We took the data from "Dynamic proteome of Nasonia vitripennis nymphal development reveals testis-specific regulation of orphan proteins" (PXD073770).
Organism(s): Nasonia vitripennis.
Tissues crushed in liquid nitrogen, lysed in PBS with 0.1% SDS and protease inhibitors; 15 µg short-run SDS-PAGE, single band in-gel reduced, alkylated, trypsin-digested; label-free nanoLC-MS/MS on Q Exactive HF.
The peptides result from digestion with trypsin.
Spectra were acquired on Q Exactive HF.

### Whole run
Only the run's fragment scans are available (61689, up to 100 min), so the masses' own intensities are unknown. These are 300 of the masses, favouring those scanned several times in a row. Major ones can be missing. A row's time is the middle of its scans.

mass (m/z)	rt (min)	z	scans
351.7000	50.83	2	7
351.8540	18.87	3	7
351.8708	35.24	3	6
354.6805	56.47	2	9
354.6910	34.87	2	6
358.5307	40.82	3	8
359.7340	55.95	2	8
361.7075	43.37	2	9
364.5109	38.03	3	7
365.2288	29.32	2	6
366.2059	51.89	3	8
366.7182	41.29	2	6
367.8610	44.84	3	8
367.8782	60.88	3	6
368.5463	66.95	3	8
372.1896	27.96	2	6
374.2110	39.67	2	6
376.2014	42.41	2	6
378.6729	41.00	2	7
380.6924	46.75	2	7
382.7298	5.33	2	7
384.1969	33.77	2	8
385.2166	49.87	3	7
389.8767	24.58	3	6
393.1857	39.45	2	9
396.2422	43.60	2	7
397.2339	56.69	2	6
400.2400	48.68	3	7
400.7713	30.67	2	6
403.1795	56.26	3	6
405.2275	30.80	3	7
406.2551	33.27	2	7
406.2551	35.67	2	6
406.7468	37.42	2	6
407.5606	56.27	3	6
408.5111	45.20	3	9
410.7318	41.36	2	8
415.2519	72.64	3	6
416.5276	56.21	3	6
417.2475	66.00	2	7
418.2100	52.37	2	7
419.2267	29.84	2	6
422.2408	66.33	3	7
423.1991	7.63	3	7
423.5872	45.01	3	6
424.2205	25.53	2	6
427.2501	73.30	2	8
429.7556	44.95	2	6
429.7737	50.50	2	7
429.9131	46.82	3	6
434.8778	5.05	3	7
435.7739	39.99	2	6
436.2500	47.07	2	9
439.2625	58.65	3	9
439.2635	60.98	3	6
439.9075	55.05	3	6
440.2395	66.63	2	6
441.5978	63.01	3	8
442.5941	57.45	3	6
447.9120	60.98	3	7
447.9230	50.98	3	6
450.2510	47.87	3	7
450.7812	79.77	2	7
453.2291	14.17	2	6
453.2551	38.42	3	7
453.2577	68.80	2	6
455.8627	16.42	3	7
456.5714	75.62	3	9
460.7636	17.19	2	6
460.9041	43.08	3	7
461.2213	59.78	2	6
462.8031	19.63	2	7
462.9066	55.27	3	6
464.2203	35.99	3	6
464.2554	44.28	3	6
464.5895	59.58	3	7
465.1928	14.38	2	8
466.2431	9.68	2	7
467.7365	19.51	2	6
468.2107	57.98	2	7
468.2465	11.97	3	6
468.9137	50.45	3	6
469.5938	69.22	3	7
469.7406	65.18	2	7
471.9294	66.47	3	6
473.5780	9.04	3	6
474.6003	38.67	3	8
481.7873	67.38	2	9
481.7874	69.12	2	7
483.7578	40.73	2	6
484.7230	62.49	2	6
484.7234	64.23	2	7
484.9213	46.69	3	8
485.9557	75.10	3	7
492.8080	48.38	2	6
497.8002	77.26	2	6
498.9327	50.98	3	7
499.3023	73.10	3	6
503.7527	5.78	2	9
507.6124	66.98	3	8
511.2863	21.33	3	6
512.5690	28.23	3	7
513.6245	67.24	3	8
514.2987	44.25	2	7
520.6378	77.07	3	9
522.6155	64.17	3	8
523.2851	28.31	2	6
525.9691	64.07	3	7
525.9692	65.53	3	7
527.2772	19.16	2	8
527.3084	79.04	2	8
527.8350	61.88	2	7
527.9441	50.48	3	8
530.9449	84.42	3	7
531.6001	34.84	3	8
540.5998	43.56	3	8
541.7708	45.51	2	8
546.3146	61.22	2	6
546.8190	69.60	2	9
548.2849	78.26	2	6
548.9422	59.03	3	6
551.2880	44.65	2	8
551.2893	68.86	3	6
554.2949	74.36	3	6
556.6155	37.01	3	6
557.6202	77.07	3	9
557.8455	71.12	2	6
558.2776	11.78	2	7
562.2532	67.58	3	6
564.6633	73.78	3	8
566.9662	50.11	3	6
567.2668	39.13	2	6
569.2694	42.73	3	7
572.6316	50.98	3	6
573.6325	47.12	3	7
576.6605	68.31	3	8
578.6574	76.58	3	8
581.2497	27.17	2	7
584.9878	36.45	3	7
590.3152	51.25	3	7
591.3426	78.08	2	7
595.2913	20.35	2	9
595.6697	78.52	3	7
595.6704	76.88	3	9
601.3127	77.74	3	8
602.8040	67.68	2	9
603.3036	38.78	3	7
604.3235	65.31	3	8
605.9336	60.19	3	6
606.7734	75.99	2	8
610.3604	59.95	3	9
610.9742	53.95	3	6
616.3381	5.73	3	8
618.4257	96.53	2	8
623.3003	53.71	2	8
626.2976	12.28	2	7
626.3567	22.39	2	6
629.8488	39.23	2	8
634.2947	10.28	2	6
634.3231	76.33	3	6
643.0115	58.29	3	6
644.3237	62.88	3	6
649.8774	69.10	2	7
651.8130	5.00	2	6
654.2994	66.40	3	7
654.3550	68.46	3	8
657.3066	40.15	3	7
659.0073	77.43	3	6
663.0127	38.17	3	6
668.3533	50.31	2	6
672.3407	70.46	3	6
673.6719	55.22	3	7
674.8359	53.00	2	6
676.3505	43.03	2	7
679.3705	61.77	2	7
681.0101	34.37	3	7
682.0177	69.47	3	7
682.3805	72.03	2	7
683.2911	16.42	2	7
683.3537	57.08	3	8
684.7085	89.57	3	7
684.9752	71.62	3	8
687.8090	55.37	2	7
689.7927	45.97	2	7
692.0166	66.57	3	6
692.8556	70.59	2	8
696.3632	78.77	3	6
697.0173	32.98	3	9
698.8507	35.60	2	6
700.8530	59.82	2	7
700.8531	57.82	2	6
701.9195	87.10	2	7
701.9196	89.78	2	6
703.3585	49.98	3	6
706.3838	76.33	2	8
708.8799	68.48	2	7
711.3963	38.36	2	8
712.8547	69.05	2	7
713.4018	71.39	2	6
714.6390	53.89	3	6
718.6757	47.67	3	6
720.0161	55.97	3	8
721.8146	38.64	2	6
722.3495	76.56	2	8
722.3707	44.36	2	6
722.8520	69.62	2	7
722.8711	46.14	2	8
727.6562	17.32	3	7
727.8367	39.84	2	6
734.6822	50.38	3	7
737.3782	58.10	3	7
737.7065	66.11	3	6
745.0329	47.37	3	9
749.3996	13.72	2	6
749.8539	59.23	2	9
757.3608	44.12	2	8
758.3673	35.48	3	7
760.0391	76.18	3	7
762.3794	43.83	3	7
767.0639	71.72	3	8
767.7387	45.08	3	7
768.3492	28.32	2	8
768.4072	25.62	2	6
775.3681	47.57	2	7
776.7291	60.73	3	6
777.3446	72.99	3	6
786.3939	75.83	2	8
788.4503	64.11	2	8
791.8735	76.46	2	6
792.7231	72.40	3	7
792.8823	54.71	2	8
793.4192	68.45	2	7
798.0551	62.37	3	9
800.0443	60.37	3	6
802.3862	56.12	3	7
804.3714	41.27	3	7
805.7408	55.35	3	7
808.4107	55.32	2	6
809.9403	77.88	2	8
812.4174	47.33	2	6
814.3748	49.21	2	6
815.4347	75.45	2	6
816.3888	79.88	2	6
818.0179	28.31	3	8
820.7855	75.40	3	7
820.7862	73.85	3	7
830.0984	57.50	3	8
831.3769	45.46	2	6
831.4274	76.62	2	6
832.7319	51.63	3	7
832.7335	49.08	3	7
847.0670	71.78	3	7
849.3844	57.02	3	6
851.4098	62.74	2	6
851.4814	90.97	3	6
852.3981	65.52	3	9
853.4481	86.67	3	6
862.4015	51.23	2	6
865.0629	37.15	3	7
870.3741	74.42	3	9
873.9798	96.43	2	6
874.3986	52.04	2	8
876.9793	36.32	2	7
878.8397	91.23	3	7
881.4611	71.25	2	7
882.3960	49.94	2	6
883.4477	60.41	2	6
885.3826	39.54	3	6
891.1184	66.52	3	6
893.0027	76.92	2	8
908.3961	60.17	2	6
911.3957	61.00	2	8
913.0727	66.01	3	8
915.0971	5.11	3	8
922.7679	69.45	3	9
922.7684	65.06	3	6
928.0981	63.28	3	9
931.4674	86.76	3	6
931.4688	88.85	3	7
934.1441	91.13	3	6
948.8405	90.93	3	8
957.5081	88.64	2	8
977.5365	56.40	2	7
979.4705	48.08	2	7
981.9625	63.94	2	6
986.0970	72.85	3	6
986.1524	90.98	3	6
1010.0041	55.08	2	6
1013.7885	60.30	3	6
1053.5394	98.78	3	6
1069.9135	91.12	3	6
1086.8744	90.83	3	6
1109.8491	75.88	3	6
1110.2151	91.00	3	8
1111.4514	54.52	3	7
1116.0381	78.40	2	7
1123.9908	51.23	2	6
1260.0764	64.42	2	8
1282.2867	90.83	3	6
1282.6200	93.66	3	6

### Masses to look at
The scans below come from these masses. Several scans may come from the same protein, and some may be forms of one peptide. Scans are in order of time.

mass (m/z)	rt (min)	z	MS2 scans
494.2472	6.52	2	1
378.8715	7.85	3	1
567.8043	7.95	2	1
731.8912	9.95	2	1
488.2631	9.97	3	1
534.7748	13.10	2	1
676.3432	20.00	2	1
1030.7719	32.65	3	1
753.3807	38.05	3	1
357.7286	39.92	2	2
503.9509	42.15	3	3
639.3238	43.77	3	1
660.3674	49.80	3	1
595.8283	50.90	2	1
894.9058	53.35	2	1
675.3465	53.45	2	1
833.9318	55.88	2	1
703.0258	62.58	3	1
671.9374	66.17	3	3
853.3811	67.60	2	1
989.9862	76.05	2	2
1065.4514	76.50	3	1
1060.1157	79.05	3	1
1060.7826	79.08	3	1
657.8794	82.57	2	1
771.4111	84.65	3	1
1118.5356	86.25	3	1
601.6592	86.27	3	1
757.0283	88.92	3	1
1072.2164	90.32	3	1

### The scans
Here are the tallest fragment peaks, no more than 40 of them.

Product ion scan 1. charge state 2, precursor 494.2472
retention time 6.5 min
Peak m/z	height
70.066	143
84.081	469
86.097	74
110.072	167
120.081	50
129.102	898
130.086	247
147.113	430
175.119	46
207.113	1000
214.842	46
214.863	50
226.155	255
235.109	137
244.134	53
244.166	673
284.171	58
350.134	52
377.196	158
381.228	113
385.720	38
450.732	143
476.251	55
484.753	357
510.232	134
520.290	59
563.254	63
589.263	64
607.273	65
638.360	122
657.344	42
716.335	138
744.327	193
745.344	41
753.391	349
Assignment: SFDKEHPK
Certainty: 99%
Source protein: Probable methylthioribulose-1-phosphate dehydratase (A0A7M6UC83)
Fragment matches:
* 147.113 = y(1)
* 244.166 = y(2)
* 381.228 = y(3)
* 638.360 = y(5)
* 753.391 = y(6)
* 377.196 = y(6)++
* 450.732 = y(7)++
* 235.109 = b(2)
* 350.134 = b(3)
* 607.273 = b(5)
* 744.327 = b(6)
* 129.102 = y(1)-H2O
* 130.086 = y(1)-NH3
* 226.155 = y(2)-H2O
* 589.263 = b(5)-H2O
* 207.113 = a(2)
* 716.335 = a(6)
* 510.232 = internal DKEH
* 70.066 = imm(P)
* 84.081 = imm(K-NH3)
* 110.072 = imm(H)
* 120.081 = imm(F)

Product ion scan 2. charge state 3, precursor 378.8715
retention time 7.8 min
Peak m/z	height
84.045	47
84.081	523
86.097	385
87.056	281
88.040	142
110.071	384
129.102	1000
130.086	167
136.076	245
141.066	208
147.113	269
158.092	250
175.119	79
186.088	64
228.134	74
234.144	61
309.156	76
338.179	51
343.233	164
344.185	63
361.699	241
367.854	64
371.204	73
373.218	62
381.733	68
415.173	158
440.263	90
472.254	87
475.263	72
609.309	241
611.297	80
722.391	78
Assignment: NAGAVIHTHSK
Certainty: 99%
Source protein: Probable methylthioribulose-1-phosphate dehydratase (A0A7M6UC83)
Fragment matches:
* 147.113 = y(1)
* 234.144 = y(2)
* 371.204 = y(3)
* 472.254 = y(4)
* 609.309 = y(5)
* 722.391 = y(6)
* 361.699 = y(6)++
* 475.263 = y(9)++
* 186.088 = b(2)
* 129.102 = y(1)-H2O
* 130.086 = y(1)-NH3
* 87.056 = a(1)
* 158.092 = a(2)
* 228.134 = internal GAV
* 84.081 = imm(K-NH3)
* 86.097 = imm(L/I)
* 110.071 = imm(H)

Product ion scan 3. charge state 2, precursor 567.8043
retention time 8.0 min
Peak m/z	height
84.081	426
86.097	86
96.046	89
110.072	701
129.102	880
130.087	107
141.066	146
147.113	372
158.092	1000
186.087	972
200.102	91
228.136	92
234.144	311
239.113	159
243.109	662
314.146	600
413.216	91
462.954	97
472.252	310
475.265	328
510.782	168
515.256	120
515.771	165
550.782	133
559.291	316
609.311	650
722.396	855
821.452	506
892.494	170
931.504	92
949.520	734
Same neutral mass as scan 2, at another charge and at about the same time. Shared peaks include scan 2's b(2), y(1), y(2), y(4), y(5), y(6) and y(9)++.
Assignment: NAGAVIHTHSK
Certainty: 99%
Source protein: Probable methylthioribulose-1-phosphate dehydratase (A0A7M6UC83)
Fragment matches:
* 147.113 = y(1)
* 234.144 = y(2)
* 472.252 = y(4)
* 609.311 = y(5)
* 722.396 = y(6)
* 892.494 = y(8)
* 949.520 = y(9)
* 475.265 = y(9)++
* 510.782 = y(10)++
* 186.087 = b(2)
* 243.109 = b(3)
* 314.146 = b(4)
* 413.216 = b(5)
* 129.102 = y(1)-H2O
* 130.087 = y(1)-NH3
* 931.504 = y(9)-H2O
* 158.092 = a(2)
* 559.291 = p-NH3++
* 200.102 = internal AGA
* 228.136 = internal GAV
* 239.113 = internal HT
* 84.081 = imm(K-NH3)
* 86.097 = imm(L/I)
* 110.072 = imm(H)

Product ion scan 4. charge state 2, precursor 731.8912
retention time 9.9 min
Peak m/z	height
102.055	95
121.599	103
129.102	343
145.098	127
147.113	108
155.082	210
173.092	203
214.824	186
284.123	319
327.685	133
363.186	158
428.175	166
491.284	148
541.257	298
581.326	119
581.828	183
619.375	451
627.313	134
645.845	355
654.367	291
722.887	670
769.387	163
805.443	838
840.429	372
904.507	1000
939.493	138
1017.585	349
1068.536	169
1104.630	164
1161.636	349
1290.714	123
Assignment: ATEGSIVADKKSEK
Certainty: 99%
Source protein: Proteasome subunit beta (100121398, A0A7M7G7V8)
Fragment matches:
* 147.113 = y(1)
* 363.186 = y(3)
* 491.284 = y(4)
* 619.375 = y(5)
* 805.443 = y(7)
* 904.507 = y(8)
* 1017.585 = y(9)
* 1104.630 = y(10)
* 1161.636 = y(11)
* 581.326 = y(11)++
* 1290.714 = y(12)
* 645.845 = y(12)++
* 173.092 = b(2)
* 129.102 = y(1)-H2O
* 155.082 = b(2)-H2O
* 284.123 = b(3)-H2O
* 428.175 = b(5)-H2O
* 541.257 = b(6)-H2O
* 145.098 = a(2)
* 722.887 = p-H2O++
* 102.055 = imm(E)

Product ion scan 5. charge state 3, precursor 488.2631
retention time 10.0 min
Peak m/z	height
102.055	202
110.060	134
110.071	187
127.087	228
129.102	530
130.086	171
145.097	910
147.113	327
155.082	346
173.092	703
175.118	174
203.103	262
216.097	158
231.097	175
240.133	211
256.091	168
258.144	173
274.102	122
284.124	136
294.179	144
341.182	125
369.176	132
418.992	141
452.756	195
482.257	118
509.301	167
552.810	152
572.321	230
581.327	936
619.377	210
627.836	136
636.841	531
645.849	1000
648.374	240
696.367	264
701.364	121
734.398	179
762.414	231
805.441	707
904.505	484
Same neutral mass as scan 4, in a different charge state and at about the same time. The peaks in common include scan 4's b(2), y(1), y(5), y(7), y(8), y(11)++ and y(12)++.
Assignment: ATEGSIVADKKSEK
Certainty: 99%
Source protein: Proteasome subunit beta (100121398, A0A7M7G7V8)
Fragment matches:
* 147.113 = y(1)
* 619.377 = y(5)
* 734.398 = y(6)
* 805.441 = y(7)
* 904.505 = y(8)
* 452.756 = y(8)++
* 509.301 = y(9)++
* 552.810 = y(10)++
* 581.327 = y(11)++
* 645.849 = y(12)++
* 696.367 = y(13)++
* 173.092 = b(2)
* 129.102 = y(1)-H2O
* 130.086 = y(1)-NH3
* 258.144 = y(2)-H2O
* 572.321 = y(11)-H2O++
* 636.841 = y(12)-H2O++
* 155.082 = b(2)-H2O
* 284.124 = b(3)-H2O
* 145.097 = a(2)
* 482.257 = p-H2O+++
* 203.103 = internal TE-CO
* 231.097 = internal TE
* 256.091 = internal EGS-H2O
* 274.102 = internal EGS
* 102.055 = imm(E)

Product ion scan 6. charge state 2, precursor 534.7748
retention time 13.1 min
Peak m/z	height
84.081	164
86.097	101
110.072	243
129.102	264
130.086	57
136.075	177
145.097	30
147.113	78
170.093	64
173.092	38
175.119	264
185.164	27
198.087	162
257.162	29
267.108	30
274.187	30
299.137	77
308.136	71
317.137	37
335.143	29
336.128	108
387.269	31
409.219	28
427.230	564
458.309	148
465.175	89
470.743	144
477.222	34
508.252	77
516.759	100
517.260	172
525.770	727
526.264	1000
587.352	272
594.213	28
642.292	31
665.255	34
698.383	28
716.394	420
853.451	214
Assignment: QSHEEAIVR
Certainty: 99%
Source protein: Phosphotransferase (A0A7M7IRS9)
Fragment matches:
* 175.119 = y(1)
* 274.187 = y(2)
* 387.269 = y(3)
* 458.309 = y(4)
* 587.352 = y(5)
* 716.394 = y(6)
* 853.451 = y(7)
* 427.230 = y(7)++
* 470.743 = y(8)++
* 257.162 = y(2)-NH3
* 698.383 = y(6)-H2O
* 198.087 = b(2)-H2O
* 335.143 = b(3)-H2O
* 336.128 = b(3)-NH3
* 465.175 = b(4)-NH3
* 594.213 = b(5)-NH3
* 665.255 = b(6)-NH3
* 525.770 = p-H2O++
* 526.264 = p-NH3++
* 267.108 = internal HE
* 86.097 = imm(L/I)
* 110.072 = imm(H)

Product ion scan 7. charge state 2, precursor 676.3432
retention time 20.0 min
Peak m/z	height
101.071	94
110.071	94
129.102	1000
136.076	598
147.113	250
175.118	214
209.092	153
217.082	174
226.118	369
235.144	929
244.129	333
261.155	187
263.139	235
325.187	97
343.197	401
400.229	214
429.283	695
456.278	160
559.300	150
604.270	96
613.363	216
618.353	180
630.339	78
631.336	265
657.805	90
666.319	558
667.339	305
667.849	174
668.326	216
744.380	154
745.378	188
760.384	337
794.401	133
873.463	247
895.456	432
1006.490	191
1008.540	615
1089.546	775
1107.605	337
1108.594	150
Assignment: YVSEIESDPKGK
Certainty: 99%
Source protein: Phosphotransferase (A0A7M7IRS9)
Fragment matches:
* 147.113 = y(1)
* 429.283 = y(4)
* 631.336 = y(6)
* 760.384 = y(7)
* 873.463 = y(8)
* 1089.546 = y(10)
* 263.139 = b(2)
* 129.102 = y(1)-H2O
* 235.144 = a(2)
* 667.339 = p-H2O++
* 136.076 = imm(Y)

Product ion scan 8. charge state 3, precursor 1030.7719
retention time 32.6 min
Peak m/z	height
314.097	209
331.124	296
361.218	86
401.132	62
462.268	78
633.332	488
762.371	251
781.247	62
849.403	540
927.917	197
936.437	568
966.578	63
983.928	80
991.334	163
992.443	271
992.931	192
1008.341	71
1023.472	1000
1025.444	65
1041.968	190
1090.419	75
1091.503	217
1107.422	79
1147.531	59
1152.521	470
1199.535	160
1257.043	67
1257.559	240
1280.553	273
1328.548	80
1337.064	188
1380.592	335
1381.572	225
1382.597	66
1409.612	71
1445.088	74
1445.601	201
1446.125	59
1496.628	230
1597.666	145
Assignment: SNESC[+57.0215]DSEVVEKETSEQESSSEGNTSVR
Certainty: 99%
Source protein: RRM domain-containing protein (A0A7M7Q1L4)
Fragment matches:
* 361.218 = y(3)
* 462.268 = y(4)
* 633.332 = y(6)
* 762.371 = y(7)
* 849.403 = y(8)
* 936.437 = y(9)
* 1023.472 = y(10)
* 1152.521 = y(11)
* 1280.553 = y(12)
* 1409.612 = y(13)
* 1496.628 = y(14)
* 1597.666 = y(15)
* 927.917 = y(17)++
* 992.443 = y(18)++
* 1041.968 = y(19)++
* 1091.503 = y(20)++
* 1199.535 = y(22)++
* 1257.043 = y(23)++
* 1337.064 = y(24)++
* 1380.592 = y(25)++
* 1445.088 = y(26)++
* 331.124 = b(3)
* 1008.341 = b(9)
* 1107.422 = b(10)
* 983.928 = y(18)-NH3++
* 1147.531 = y(21)-NH3++
* 1328.548 = y(24)-NH3++
* 314.097 = b(3)-NH3
* 401.132 = b(4)-NH3
* 991.334 = b(9)-NH3
* 1090.419 = b(10)-NH3
* 1445.601 = y(26)++ M+1

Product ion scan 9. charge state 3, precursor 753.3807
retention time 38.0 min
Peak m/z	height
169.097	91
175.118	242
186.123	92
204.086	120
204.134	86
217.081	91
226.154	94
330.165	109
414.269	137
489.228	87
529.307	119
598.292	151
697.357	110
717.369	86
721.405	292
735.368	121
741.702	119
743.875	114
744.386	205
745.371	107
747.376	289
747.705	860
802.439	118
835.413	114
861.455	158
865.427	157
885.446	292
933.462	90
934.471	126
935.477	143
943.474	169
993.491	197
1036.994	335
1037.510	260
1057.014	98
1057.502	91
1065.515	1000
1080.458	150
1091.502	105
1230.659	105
Assignment: KGSTDYIRPYELSC[+57.0215]VKGER
Certainty: 90%
Source protein: Proteasome subunit beta (100121398, A0A7M7G7V8)
Fragment matches:
* 175.118 = y(1)
* 835.413 = y(7)
* 747.376 = y(12)++
* 993.491 = y(16)++
* 1036.994 = y(17)++
* 1065.515 = y(18)++
* 186.123 = b(2)
* 489.228 = b(5)
* 1057.014 = y(18)-NH3++
* 169.097 = b(2)-NH3
* 747.705 = p-NH3+++
* 217.081 = internal TD
* 330.165 = internal ELS

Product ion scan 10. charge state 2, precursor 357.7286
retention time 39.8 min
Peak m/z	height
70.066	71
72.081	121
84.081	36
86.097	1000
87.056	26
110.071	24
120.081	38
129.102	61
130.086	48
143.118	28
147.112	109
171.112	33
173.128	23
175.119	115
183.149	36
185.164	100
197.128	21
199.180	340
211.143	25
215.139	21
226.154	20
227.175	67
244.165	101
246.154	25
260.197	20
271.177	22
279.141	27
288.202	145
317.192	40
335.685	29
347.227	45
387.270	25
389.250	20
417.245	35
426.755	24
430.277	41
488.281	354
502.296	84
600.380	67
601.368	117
Assignment: VINGALK
Certainty: 40%
Next best: other [60%]
Source protein: FYVE-type domain-containing protein (A0A7M7LQX7), if the peptide is right
Fragment matches:
* 147.112 = y(1)
* 260.197 = y(2)
* 502.296 = y(5)
* 129.102 = y(1)-H2O
* 130.086 = y(1)-NH3
* 185.164 = a(2)
* 72.081 = imm(V)
* 84.081 = imm(K-NH3)
* 86.097 = imm(L/I)
* 87.056 = imm(N)

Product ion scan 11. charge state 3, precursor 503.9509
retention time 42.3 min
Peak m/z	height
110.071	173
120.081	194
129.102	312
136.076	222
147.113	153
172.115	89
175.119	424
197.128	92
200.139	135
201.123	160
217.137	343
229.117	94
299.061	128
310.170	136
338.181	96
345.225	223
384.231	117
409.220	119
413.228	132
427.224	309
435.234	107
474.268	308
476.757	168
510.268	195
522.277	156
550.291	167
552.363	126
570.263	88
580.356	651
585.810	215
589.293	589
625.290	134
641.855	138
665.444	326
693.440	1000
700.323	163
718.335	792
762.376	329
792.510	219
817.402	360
Assignment: NIRPVIVEDEAVR
Certainty: 99%
Source protein: Proteasome subunit beta (100121398, A0A7M7G7V8)
Fragment matches:
* 175.119 = y(1)
* 345.225 = y(3)
* 474.268 = y(4)
* 589.293 = y(5)
* 718.335 = y(6)
* 817.402 = y(7)
* 641.855 = y(11)++
* 384.231 = b(3)
* 580.356 = b(5)
* 693.440 = b(6)
* 792.510 = b(7)
* 700.323 = y(6)-H2O
* 200.139 = a(2)
* 552.363 = a(5)
* 665.444 = a(6)
* 197.128 = internal PV
* 201.123 = internal VE-CO
* 229.117 = internal VE

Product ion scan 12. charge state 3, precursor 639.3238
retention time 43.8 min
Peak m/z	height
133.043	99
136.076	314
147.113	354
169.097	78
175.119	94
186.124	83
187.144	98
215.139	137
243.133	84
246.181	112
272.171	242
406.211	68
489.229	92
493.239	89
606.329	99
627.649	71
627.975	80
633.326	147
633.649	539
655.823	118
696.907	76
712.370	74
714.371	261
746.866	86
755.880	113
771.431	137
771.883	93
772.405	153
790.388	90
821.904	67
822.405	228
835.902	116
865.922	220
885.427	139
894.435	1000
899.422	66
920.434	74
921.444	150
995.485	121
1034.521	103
Relative to scan 9, the neutral mass is about 342.17 Da lighter. The peaks in common include that scan's b(2) and b(5). Shifted by that mass, divided by the ion's charge: scan 9's y(7) to 493.239 (y(4) here), y(16)++ to 822.405 (y(13)++ here), y(17)++ to 865.922 (y(14)++ here), y(18)++ to 894.435 (y(15)++ here).
Assignment: KGSTDYIRPYELSC[+57.0215]VK
Certainty: 99%
Source protein: Proteasome subunit beta (100121398, A0A7M7G7V8)
Fragment matches:
* 147.113 = y(1)
* 246.181 = y(2)
* 406.211 = y(3)
* 493.239 = y(4)
* 606.329 = y(5)
* 995.485 = y(8)
* 714.371 = y(11)++
* 771.883 = y(12)++
* 822.405 = y(13)++
* 865.922 = y(14)++
* 894.435 = y(15)++
* 186.124 = b(2)
* 489.229 = b(5)
* 655.823 = b(11)++
* 712.370 = b(12)++
* 755.880 = b(13)++
* 835.902 = b(14)++
* 885.427 = b(15)++
* 169.097 = b(2)-NH3
* 633.326 = p-H2O+++
* 633.649 = p-NH3+++
* 215.139 = internal EL-CO
* 243.133 = internal EL
* 133.043 = imm(C(cam))
* 136.076 = imm(Y)

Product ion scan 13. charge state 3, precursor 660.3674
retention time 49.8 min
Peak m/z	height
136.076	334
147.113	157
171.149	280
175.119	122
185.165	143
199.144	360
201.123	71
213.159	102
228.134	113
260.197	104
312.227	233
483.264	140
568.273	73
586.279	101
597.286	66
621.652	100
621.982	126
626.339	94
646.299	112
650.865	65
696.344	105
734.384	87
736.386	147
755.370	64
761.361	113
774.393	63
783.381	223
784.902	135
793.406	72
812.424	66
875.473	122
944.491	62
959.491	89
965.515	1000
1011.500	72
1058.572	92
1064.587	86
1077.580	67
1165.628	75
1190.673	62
Assignment: VVLVTSGGTTVPLEHNTVR
Certainty: 99%
Source protein: DNA/pantothenate metabolism flavoprotein C-terminal domain-containing protein (A0A7M7QD47)
Fragment matches:
* 175.119 = y(1)
* 626.339 = y(5)
* 755.370 = y(6)
* 965.515 = y(8)
* 483.264 = y(8)++
* 1064.587 = y(9)
* 1165.628 = y(10)
* 734.384 = y(14)++
* 784.902 = y(15)++
* 199.144 = b(2)
* 312.227 = b(3)
* 171.149 = a(2)
* 185.165 = internal VL-CO
* 201.123 = internal VT
* 213.159 = internal VL

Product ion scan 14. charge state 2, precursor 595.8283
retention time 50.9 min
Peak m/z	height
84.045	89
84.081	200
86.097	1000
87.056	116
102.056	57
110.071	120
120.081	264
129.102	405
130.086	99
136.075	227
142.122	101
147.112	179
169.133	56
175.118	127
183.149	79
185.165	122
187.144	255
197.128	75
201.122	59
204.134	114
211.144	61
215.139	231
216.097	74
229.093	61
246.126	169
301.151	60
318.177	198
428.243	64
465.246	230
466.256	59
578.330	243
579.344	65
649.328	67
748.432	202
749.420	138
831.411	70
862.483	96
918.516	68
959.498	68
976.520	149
Assignment: LTNNGLLFNGK
Certainty: 99%
Source protein: Phosphotransferase (A0A7M7IRS9)
Fragment matches:
* 147.112 = y(1)
* 204.134 = y(2)
* 318.177 = y(3)
* 465.246 = y(4)
* 578.330 = y(5)
* 748.432 = y(7)
* 862.483 = y(8)
* 976.520 = y(9)
* 215.139 = b(2)
* 129.102 = y(1)-H2O
* 130.086 = y(1)-NH3
* 301.151 = y(3)-NH3
* 959.498 = y(9)-NH3
* 197.128 = b(2)-H2O
* 187.144 = a(2)
* 216.097 = internal TN
* 229.093 = internal NN
* 84.081 = imm(K-NH3)
* 86.097 = imm(L/I)
* 87.056 = imm(N)
* 120.081 = imm(F)

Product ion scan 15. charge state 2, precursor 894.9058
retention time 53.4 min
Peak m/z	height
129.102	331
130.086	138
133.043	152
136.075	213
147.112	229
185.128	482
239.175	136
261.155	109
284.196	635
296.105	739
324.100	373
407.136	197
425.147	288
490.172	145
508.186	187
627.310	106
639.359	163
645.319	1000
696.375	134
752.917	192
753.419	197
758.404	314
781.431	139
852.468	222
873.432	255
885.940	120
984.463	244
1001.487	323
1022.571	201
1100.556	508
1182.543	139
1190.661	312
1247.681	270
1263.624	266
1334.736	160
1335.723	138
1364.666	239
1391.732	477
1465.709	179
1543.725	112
Assignment: C[+57.0215]YTTYVQDLPNGTEK
Certainty: 99%
Source protein: Phosphotransferase (A0A7M7IRS9)
Fragment matches:
* 147.112 = y(1)
* 645.319 = y(6)
* 758.404 = y(7)
* 873.432 = y(8)
* 1001.487 = y(9)
* 1100.556 = y(10)
* 1263.624 = y(11)
* 1364.666 = y(12)
* 1465.709 = y(13)
* 324.100 = b(2)
* 425.147 = b(3)
* 129.102 = y(1)-H2O
* 130.086 = y(1)-NH3
* 627.310 = y(6)-H2O
* 984.463 = y(9)-NH3
* 407.136 = b(3)-H2O
* 508.186 = b(4)-H2O
* 133.043 = a(1)
* 296.105 = a(2)
* 136.075 = imm(Y)

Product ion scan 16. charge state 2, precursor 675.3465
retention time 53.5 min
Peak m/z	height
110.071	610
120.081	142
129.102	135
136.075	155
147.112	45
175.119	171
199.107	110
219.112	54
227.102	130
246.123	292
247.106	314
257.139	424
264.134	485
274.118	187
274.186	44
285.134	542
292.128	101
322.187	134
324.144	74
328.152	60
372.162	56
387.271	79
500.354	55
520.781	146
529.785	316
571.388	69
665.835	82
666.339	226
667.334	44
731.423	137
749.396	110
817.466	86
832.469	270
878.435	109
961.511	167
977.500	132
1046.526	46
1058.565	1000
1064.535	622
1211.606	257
Assignment: QYPETC[+57.0215]AILVR
Certainty: 99%
Source protein: Probable methylthioribulose-1-phosphate dehydratase (A0A7M6UC83)
Fragment matches:
* 175.119 = y(1)
* 274.186 = y(2)
* 387.271 = y(3)
* 500.354 = y(4)
* 571.388 = y(5)
* 731.423 = y(6)
* 832.469 = y(7)
* 961.511 = y(8)
* 1058.565 = y(9)
* 529.785 = y(9)++
* 292.128 = b(2)
* 520.781 = y(9)-H2O++
* 274.118 = b(2)-H2O
* 264.134 = a(2)
* 666.339 = p-H2O++
* 199.107 = internal PE-CO
* 227.102 = internal PE
* 328.152 = internal PET
* 136.075 = imm(Y)
Likely co-fragmented peptide: HFSVEGQLEFR (2+, m/z 674.84): b(2) 285.134, y(2) 322.187, y(6) 749.396, y(7) 878.435, y(8) 977.500, y(9) 1064.535, y(10) 1211.606

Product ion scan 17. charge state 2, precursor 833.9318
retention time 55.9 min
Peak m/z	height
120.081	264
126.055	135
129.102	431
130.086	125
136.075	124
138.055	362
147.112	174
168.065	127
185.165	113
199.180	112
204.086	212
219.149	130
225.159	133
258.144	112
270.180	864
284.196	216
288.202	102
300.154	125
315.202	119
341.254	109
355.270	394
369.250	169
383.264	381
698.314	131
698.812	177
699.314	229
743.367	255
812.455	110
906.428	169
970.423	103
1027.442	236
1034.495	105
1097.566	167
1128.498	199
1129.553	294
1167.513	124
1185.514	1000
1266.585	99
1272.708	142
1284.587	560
Assignment: VGLIVGTGSNAC[+57.0215]YVEK
Certainty: 90%
Source protein: Phosphotransferase (A0A7M7IRS9)
Fragment matches:
* 147.112 = y(1)
* 698.314 = y(5)
* 970.423 = y(8)
* 1027.442 = y(9)
* 1128.498 = y(10)
* 1185.514 = y(11)
* 1284.587 = y(12)
* 270.180 = b(3)
* 383.264 = b(4)
* 1129.553 = b(12)
* 130.086 = y(1)-NH3
* 258.144 = y(2)-H2O
* 1167.513 = y(11)-H2O
* 1266.585 = y(12)-H2O
* 129.102 = a(2)
* 355.270 = a(4)
* 284.196 = internal GLI
* 136.075 = imm(Y)

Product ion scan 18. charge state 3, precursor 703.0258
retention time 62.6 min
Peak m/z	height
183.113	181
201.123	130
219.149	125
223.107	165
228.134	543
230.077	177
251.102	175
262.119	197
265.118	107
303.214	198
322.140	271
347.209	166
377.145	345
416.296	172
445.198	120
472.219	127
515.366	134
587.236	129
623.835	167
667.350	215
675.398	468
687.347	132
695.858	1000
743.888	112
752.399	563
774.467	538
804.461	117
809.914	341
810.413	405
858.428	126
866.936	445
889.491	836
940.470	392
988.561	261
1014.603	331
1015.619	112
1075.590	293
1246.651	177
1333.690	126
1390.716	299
Assignment: AGVFNDLGSGNSVDVC[+57.0215]VIRK
Certainty: 99%
Source protein: Proteasome subunit beta (100121398, A0A7M7G7V8)
Fragment matches:
* 303.214 = y(2)
* 416.296 = y(3)
* 515.366 = y(4)
* 675.398 = y(5)
* 774.467 = y(6)
* 889.491 = y(7)
* 988.561 = y(8)
* 1075.590 = y(9)
* 1246.651 = y(11)
* 623.835 = y(11)++
* 1333.690 = y(12)
* 667.350 = y(12)++
* 1390.716 = y(13)
* 695.858 = y(13)++
* 752.399 = y(14)++
* 809.914 = y(15)++
* 866.936 = y(16)++
* 940.470 = y(17)++
* 228.134 = b(3)
* 687.347 = y(13)-NH3++
* 743.888 = y(14)-NH3++
* 858.428 = y(16)-NH3++
* 472.219 = b(5)-NH3
* 230.077 = internal ND
* 262.119 = internal FN
* 377.145 = internal FND
* 810.413 = y(15)++ M+1

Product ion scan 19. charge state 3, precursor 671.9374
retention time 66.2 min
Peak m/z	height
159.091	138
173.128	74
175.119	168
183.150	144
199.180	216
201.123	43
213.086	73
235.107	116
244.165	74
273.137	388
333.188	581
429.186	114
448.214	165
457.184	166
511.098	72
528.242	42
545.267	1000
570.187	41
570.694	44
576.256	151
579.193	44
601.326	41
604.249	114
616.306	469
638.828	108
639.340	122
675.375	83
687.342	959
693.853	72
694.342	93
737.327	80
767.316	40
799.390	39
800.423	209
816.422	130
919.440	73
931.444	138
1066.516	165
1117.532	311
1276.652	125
Assignment: no confident match

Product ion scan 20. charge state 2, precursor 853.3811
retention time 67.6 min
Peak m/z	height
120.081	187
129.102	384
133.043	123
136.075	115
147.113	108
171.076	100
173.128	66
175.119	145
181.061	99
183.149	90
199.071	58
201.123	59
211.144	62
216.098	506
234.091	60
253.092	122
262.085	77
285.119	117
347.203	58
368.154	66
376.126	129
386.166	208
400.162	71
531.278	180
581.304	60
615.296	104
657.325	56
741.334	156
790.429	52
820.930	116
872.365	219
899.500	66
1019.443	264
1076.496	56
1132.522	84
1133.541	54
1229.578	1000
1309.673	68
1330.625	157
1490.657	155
Assignment: SQC[+57.0215]TPLFMC[+57.0215]AYTAR
Certainty: 99%
Source protein: Probable methylthioribulose-1-phosphate dehydratase (A0A7M6UC83)
Fragment matches:
* 175.119 = y(1)
* 347.203 = y(3)
* 581.304 = y(5)
* 741.334 = y(6)
* 1019.443 = y(8)
* 1132.522 = y(9)
* 1229.578 = y(10)
* 615.296 = y(10)++
* 1330.625 = y(11)
* 1490.657 = y(12)
* 216.098 = b(2)
* 376.126 = b(3)
* 199.071 = b(2)-NH3
* 183.149 = internal PL-CO
* 211.144 = internal PL
* 234.091 = internal C[+57.0215]T-CO
* 262.085 = internal C[+57.0215]T
* 120.081 = imm(F)
* 133.043 = imm(C(cam))
* 136.075 = imm(Y)

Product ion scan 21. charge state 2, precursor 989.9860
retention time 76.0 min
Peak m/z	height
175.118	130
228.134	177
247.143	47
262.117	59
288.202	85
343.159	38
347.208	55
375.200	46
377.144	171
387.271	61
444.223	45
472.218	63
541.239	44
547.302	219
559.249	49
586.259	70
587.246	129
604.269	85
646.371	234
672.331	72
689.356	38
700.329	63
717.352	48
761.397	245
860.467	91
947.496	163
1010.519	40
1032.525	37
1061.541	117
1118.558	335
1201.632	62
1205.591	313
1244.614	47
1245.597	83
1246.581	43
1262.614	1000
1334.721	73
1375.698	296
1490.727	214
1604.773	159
Compared with scan 18, the neutral mass is about 128.10 Da lighter. The peaks in common include scan 18's b(3). Moved by the same mass: that scan's y(2) to 175.118 (y(1) here), y(3) to 288.202 (y(2) here), y(4) to 387.271 (y(3) here), y(5) to 547.302 (y(4) here), y(6) to 646.371 (y(5) here).
Assignment: AGVFNDLGSGNSVDVC[+57.0215]VIR
Certainty: 99%
Source protein: Proteasome subunit beta (100121398, A0A7M7G7V8)
Fragment matches:
* 175.118 = y(1)
* 288.202 = y(2)
* 387.271 = y(3)
* 547.302 = y(4)
* 646.371 = y(5)
* 761.397 = y(6)
* 860.467 = y(7)
* 947.496 = y(8)
* 1061.541 = y(9)
* 1118.558 = y(10)
* 1205.591 = y(11)
* 1262.614 = y(12)
* 1375.698 = y(13)
* 1490.727 = y(14)
* 1604.773 = y(15)
* 228.134 = b(3)
* 375.200 = b(4)
* 604.269 = b(6)
* 717.352 = b(7)
* 1244.614 = y(12)-H2O
* 1245.597 = y(12)-NH3
* 472.218 = b(5)-NH3
* 586.259 = b(6)-H2O
* 587.246 = b(6)-NH3
* 700.329 = b(7)-NH3
* 347.208 = a(4)
* 689.356 = a(7)
* 247.143 = internal VF
* 262.117 = internal FN
* 343.159 = internal NDL
* 377.144 = internal FND

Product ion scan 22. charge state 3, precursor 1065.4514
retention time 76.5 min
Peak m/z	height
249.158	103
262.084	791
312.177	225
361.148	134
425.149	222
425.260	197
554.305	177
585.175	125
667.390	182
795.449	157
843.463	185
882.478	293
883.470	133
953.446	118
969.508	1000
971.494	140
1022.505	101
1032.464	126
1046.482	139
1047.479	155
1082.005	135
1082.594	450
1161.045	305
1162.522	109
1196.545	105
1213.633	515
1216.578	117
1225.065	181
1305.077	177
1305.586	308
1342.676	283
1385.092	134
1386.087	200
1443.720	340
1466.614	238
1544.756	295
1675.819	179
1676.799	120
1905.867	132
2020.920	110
Assignment: NM[+15.9949]YC[+57.0215]C[+57.0215]GAGTAADTEMTTEMISSQLELHR picked at isotope +1
Certainty: 99%
Source protein: Proteasome subunit beta (100121398, A0A7M7G7V8)
Fragment matches:
* 312.177 = y(2)
* 425.260 = y(3)
* 554.305 = y(4)
* 667.390 = y(5)
* 795.449 = y(6)
* 882.478 = y(7)
* 969.508 = y(8)
* 1082.594 = y(9)
* 1213.633 = y(10)
* 1342.676 = y(11)
* 1443.720 = y(12)
* 1544.756 = y(13)
* 1675.819 = y(14)
* 1905.867 = y(16)
* 953.446 = y(16)++
* 2020.920 = y(17)
* 1046.482 = y(18)++
* 1082.005 = y(19)++
* 1161.045 = y(21)++
* 1196.545 = y(22)++
* 1225.065 = y(23)++
* 1305.077 = y(24)++
* 1385.092 = y(25)++
* 1466.614 = y(26)++
* 262.084 = b(2)
* 425.149 = b(3)
* 585.175 = b(4)
* 361.148 = b(3)-CH4SO
* 1305.586 = y(24)++ M+1

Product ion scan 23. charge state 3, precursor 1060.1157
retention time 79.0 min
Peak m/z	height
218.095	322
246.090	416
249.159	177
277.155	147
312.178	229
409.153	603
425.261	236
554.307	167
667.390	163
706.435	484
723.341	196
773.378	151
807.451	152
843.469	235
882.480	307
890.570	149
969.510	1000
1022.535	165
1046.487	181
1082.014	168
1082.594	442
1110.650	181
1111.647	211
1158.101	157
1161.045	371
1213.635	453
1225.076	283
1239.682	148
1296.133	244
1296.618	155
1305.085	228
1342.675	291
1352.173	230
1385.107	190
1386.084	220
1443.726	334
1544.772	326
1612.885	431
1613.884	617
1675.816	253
Assignment: NMYC[+57.0215]C[+57.0215]GAGTAADTEMTTEMISSQLELHR picked at isotope +1
Certainty: 99%
Source protein: Proteasome subunit beta (100121398, A0A7M7G7V8)
Fragment matches:
* 312.178 = y(2)
* 425.261 = y(3)
* 554.307 = y(4)
* 667.390 = y(5)
* 882.480 = y(7)
* 969.510 = y(8)
* 1082.594 = y(9)
* 1213.635 = y(10)
* 1342.675 = y(11)
* 1443.726 = y(12)
* 1544.772 = y(13)
* 1675.816 = y(14)
* 1046.487 = y(18)++
* 1082.014 = y(19)++
* 1161.045 = y(21)++
* 1225.076 = y(23)++
* 1305.085 = y(24)++
* 1385.107 = y(25)++
* 246.090 = b(2)
* 409.153 = b(3)
* 218.095 = a(2)

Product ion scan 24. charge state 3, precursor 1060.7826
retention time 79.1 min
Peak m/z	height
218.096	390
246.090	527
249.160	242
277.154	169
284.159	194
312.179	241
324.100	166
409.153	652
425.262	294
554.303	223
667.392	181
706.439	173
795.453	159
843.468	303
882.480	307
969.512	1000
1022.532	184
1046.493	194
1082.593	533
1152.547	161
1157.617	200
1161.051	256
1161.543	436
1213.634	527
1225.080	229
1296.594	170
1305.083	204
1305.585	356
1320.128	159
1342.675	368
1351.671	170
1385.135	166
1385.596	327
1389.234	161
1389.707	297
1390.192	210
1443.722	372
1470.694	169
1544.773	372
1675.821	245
Assignment: NMYC[+57.0215]C[+57.0215]GAGTAADTEMTTEMISSQLELHR picked at isotope +3
Certainty: 98%
Source protein: Proteasome subunit beta (100121398, A0A7M7G7V8)
Fragment matches:
* 312.179 = y(2)
* 425.262 = y(3)
* 554.303 = y(4)
* 667.392 = y(5)
* 795.453 = y(6)
* 882.480 = y(7)
* 969.512 = y(8)
* 1082.593 = y(9)
* 1213.634 = y(10)
* 1342.675 = y(11)
* 1443.722 = y(12)
* 1544.773 = y(13)
* 1675.821 = y(14)
* 1046.493 = y(18)++
* 1161.051 = y(21)++
* 1225.080 = y(23)++
* 1305.083 = y(24)++
* 246.090 = b(2)
* 409.153 = b(3)
* 218.096 = a(2)
* 324.100 = internal YC[+57.0215]
* 1161.543 = y(21)++ M+1
* 1305.585 = y(24)++ M+1

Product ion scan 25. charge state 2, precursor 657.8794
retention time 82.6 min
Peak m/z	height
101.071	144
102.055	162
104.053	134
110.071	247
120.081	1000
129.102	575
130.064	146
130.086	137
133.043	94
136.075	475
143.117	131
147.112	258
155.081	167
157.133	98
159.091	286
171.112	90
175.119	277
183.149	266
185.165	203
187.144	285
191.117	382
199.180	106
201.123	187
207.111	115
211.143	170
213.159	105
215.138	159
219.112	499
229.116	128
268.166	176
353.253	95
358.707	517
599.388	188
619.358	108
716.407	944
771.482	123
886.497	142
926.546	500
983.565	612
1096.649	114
Assignment: AFLGPLPPSFLR
Certainty: 99%
Source protein: Toll-interacting protein (100115445, A0A7M7H7Z1)
Fragment matches:
* 175.119 = y(1)
* 619.358 = y(5)
* 716.407 = y(6)
* 358.707 = y(6)++
* 926.546 = y(8)
* 983.565 = y(9)
* 1096.649 = y(10)
* 219.112 = b(2)
* 191.117 = a(2)
* 143.117 = internal LG-CO
* 155.081 = internal GP
* 171.112 = internal LG
* 183.149 = internal PL-CO
* 211.143 = internal PL
* 268.166 = internal LGP
* 120.081 = imm(F)

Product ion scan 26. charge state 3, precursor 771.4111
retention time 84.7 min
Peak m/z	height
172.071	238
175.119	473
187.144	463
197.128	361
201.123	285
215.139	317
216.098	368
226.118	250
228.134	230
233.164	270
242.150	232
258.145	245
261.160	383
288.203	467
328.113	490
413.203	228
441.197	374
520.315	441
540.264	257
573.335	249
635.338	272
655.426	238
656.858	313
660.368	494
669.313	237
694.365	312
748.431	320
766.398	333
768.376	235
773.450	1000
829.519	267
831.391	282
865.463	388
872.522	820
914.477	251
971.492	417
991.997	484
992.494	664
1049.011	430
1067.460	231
Assignment: QLQN[+0.9840]GEEIEKYIVDYLVEK picked at isotope +1
Certainty: 50%
Next best: QLQNGEEIEKYIVDYLVEK picked at isotope +2 [10%]; WSDVRQLVPQRDGTLAAELR picked at isotope +2 [5%]; other [35%]
Source protein: DNA/pantothenate metabolism flavoprotein C-terminal domain-containing protein (A0A7M7QD47), if the peptide is right
Fragment matches under the best match:
* 766.398 = y(6)
* 865.463 = y(7)
* 971.492 = y(16)++
* 242.150 = b(2)
* 258.145 = y(2)-H2O

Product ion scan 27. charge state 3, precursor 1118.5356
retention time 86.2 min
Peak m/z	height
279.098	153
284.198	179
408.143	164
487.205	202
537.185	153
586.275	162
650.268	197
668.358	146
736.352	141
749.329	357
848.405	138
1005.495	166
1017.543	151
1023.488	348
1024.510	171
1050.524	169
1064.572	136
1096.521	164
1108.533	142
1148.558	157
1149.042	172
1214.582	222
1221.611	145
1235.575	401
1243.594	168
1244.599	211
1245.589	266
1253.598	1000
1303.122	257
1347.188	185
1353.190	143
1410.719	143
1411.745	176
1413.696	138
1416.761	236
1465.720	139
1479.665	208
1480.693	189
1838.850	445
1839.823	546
Assignment: YDEELVVPIIENTPFEEDLKEDMANC[+57.0215]IK
Certainty: 90%
Source protein: Probable methylthioribulose-1-phosphate dehydratase (A0A7M6UC83)
Fragment matches:
* 736.352 = y(6)
* 1108.533 = y(9)
* 1221.611 = y(10)
* 1838.850 = y(15)
* 1253.598 = y(21)++
* 1303.122 = y(22)++
* 279.098 = b(2)
* 408.143 = b(3)
* 537.185 = b(4)
* 650.268 = b(5)
* 749.329 = b(6)
* 848.405 = b(7)
* 1244.599 = y(21)-H2O++
* 1243.594 = b(21)-NH3++
* 487.205 = internal DEEL

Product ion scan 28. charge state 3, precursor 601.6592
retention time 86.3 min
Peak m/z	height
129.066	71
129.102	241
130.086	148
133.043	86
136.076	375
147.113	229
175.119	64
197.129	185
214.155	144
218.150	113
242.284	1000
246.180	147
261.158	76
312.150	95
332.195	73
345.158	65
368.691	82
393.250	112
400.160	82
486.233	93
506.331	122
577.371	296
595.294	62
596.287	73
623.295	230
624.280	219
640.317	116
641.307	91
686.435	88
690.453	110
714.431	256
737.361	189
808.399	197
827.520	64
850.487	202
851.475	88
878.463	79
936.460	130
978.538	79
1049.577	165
Assignment: QLFDHIAQC[+57.0215]LALFVK
Certainty: 99%
Source protein: Phosphotransferase (A0A7M7IRS9)
Fragment matches:
* 147.113 = y(1)
* 246.180 = y(2)
* 393.250 = y(3)
* 197.129 = y(3)++
* 506.331 = y(4)
* 577.371 = y(5)
* 690.453 = y(6)
* 850.487 = y(7)
* 978.538 = y(8)
* 1049.577 = y(9)
* 641.307 = b(5)
* 129.102 = y(1)-H2O
* 130.086 = y(1)-NH3
* 486.233 = b(4)-H2O
* 623.295 = b(5)-H2O
* 624.280 = b(5)-NH3
* 312.150 = b(5)-H2O++
* 737.361 = b(6)-NH3
* 368.691 = b(6)-H2O++
* 808.399 = b(7)-NH3
* 936.460 = b(8)-NH3
* 640.317 = b(11)-H2O++
* 214.155 = a(2)
* 261.158 = internal LF
* 332.195 = internal ALF
* 345.158 = internal C[+57.0215]LA
* 400.160 = internal FDH
* 133.043 = imm(C(cam))

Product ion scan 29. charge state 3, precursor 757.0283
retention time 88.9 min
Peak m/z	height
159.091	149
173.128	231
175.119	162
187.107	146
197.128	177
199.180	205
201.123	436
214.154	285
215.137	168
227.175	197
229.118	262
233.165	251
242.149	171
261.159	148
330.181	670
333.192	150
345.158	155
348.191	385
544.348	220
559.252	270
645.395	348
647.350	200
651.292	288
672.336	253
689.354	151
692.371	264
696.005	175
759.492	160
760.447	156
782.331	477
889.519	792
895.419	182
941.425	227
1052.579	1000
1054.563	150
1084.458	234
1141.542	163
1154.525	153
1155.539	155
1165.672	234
Assignment: IDVC[+57.0215]AILNDTTGTLMSC[+57.0215]AWK
Certainty: 90%
Source protein: Phosphotransferase (A0A7M7IRS9)
Fragment matches:
* 333.192 = y(2)
* 651.292 = y(5)
* 782.331 = y(6)
* 895.419 = y(7)
* 1154.525 = y(10)
* 229.118 = b(2)
* 559.252 = b(5)
* 672.336 = b(6)
* 201.123 = a(2)
* 345.158 = internal C[+57.0215]AI
* 159.091 = imm(W)
Likely co-fragmented peptide: LSFLYMITGNLIK (2+, m/z 756.93): b(3) 348.191, y(5) 544.348, y(6) 645.395, y(8) 889.519, y(9) 1052.579

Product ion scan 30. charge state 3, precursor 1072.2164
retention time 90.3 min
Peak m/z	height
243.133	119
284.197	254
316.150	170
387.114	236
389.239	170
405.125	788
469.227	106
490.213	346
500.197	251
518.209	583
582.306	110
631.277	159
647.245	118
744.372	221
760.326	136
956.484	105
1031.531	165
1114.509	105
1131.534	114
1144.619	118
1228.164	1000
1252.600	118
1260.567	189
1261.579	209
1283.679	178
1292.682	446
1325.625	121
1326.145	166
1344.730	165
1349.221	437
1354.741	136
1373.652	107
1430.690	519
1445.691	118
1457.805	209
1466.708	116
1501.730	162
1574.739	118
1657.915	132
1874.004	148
Assignment: SDSDIIEPELELSESIIEKDDILEIIEK
Certainty: 90%
Source protein: RRM domain-containing protein (A0A7M7Q1L4)
Fragment matches:
* 389.239 = y(3)
* 1344.730 = y(11)
* 1457.805 = y(12)
* 1657.915 = y(14)
* 1874.004 = y(16)
* 1228.164 = y(21)++
* 1292.682 = y(22)++
* 1349.221 = y(23)++
* 405.125 = b(4)
* 518.209 = b(5)
* 760.326 = b(7)
* 1283.679 = y(22)-H2O++
* 387.114 = b(4)-H2O
* 500.197 = b(5)-H2O
* 490.213 = a(5)
* 243.133 = internal IE
* 316.150 = internal SDI
* 469.227 = internal IEPE

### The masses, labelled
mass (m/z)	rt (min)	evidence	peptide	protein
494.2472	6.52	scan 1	SFDKEHPK	Probable methylthioribulose-1-phosphate dehydratase (A0A7M6UC83)
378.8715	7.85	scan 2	NAGAVIHTHSK	Probable methylthioribulose-1-phosphate dehydratase (A0A7M6UC83)
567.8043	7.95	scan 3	NAGAVIHTHSK	Probable methylthioribulose-1-phosphate dehydratase (A0A7M6UC83)
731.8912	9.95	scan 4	ATEGSIVADKKSEK	Proteasome subunit beta (A0A7M7G7V8)
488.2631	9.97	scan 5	ATEGSIVADKKSEK	Proteasome subunit beta (A0A7M7G7V8)
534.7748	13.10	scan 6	QSHEEAIVR	Phosphotransferase (A0A7M7IRS9)
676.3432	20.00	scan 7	YVSEIESDPKGK	Phosphotransferase (A0A7M7IRS9)
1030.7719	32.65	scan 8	SNESC[+57.0215]DSEVVEKETSEQESSSEGNTSVR	RRM domain-containing protein (A0A7M7Q1L4)
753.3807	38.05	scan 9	KGSTDYIRPYELSC[+57.0215]VKGER	Proteasome subunit beta (A0A7M7G7V8)
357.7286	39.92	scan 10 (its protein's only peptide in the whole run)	VINGALK (only a guess)	FYVE-type domain-containing protein (A0A7M7LQX7), if the peptide is right (rests on one peptide)
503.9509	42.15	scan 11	NIRPVIVEDEAVR	Proteasome subunit beta (A0A7M7G7V8)
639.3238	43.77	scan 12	KGSTDYIRPYELSC[+57.0215]VK	Proteasome subunit beta (A0A7M7G7V8)
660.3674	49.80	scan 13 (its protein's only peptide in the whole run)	VVLVTSGGTTVPLEHNTVR	DNA/pantothenate metabolism flavoprotein C-terminal domain-containing protein (A0A7M7QD47) (rests on one peptide)
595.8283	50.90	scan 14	LTNNGLLFNGK	Phosphotransferase (A0A7M7IRS9)
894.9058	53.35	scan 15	C[+57.0215]YTTYVQDLPNGTEK	Phosphotransferase (A0A7M7IRS9)
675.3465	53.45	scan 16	QYPETC[+57.0215]AILVR	Probable methylthioribulose-1-phosphate dehydratase (A0A7M6UC83)
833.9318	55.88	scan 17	VGLIVGTGSNAC[+57.0215]YVEK	Phosphotransferase (A0A7M7IRS9)
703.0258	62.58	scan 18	AGVFNDLGSGNSVDVC[+57.0215]VIRK	Proteasome subunit beta (A0A7M7G7V8)
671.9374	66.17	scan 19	unassigned	-
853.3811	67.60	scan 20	SQC[+57.0215]TPLFMC[+57.0215]AYTAR	Probable methylthioribulose-1-phosphate dehydratase (A0A7M6UC83)
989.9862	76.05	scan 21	AGVFNDLGSGNSVDVC[+57.0215]VIR	Proteasome subunit beta (A0A7M7G7V8)
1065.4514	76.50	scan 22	NM[+15.9949]YC[+57.0215]C[+57.0215]GAGTAADTEMTTEMISSQLELHR picked at isotope +1	Proteasome subunit beta (A0A7M7G7V8)
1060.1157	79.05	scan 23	NMYC[+57.0215]C[+57.0215]GAGTAADTEMTTEMISSQLELHR picked at isotope +1	Proteasome subunit beta (A0A7M7G7V8)
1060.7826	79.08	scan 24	NMYC[+57.0215]C[+57.0215]GAGTAADTEMTTEMISSQLELHR picked at isotope +3	Proteasome subunit beta (A0A7M7G7V8)
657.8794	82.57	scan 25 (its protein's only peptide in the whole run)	AFLGPLPPSFLR	Toll-interacting protein (A0A7M7H7Z1) (rests on one peptide)
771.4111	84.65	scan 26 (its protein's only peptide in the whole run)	QLQN[+0.9840]GEEIEKYIVDYLVEK picked at isotope +1 (uncertain)	DNA/pantothenate metabolism flavoprotein C-terminal domain-containing protein (A0A7M7QD47), if the peptide is right (rests on one peptide)
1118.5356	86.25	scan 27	YDEELVVPIIENTPFEEDLKEDMANC[+57.0215]IK	Probable methylthioribulose-1-phosphate dehydratase (A0A7M6UC83)
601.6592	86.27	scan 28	QLFDHIAQC[+57.0215]LALFVK	Phosphotransferase (A0A7M7IRS9)
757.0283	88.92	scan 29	IDVC[+57.0215]AILNDTTGTLMSC[+57.0215]AWK	Phosphotransferase (A0A7M7IRS9)
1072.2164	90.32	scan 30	SDSDIIEPELELSESIIEKDDILEIIEK	RRM domain-containing protein (A0A7M7Q1L4)

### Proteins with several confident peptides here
- Scans 1, 2, 3, 16, 20 and 27: 5 peptides of Probable methylthioribulose-1-phosphate dehydratase (A0A7M6UC83). These scans cover residues 15-22, 92-116 and 152-190 of its 246 residues.
- Scans 4, 5, 9, 11, 12, 18, 21, 22, 23 and 24: 7 peptides of Proteasome subunit beta (100121398, A0A7M7G7V8). These scans cover residues 59-72, 79-106, 200-237 and 254-266 of its 277 residues.
- Scans 6, 7, 14, 15, 17, 28 and 29: 7 peptides of Phosphotransferase (A0A7M7IRS9). These scans cover residues 74-97, 142-156, 218-237, 243-258, 335-345 and 360-371 of its 481 residues.
- Scans 8 and 30: 2 peptides of RRM domain-containing protein (A0A7M7Q1L4). These scans cover residues 328-355 and 481-508 of its 931 residues.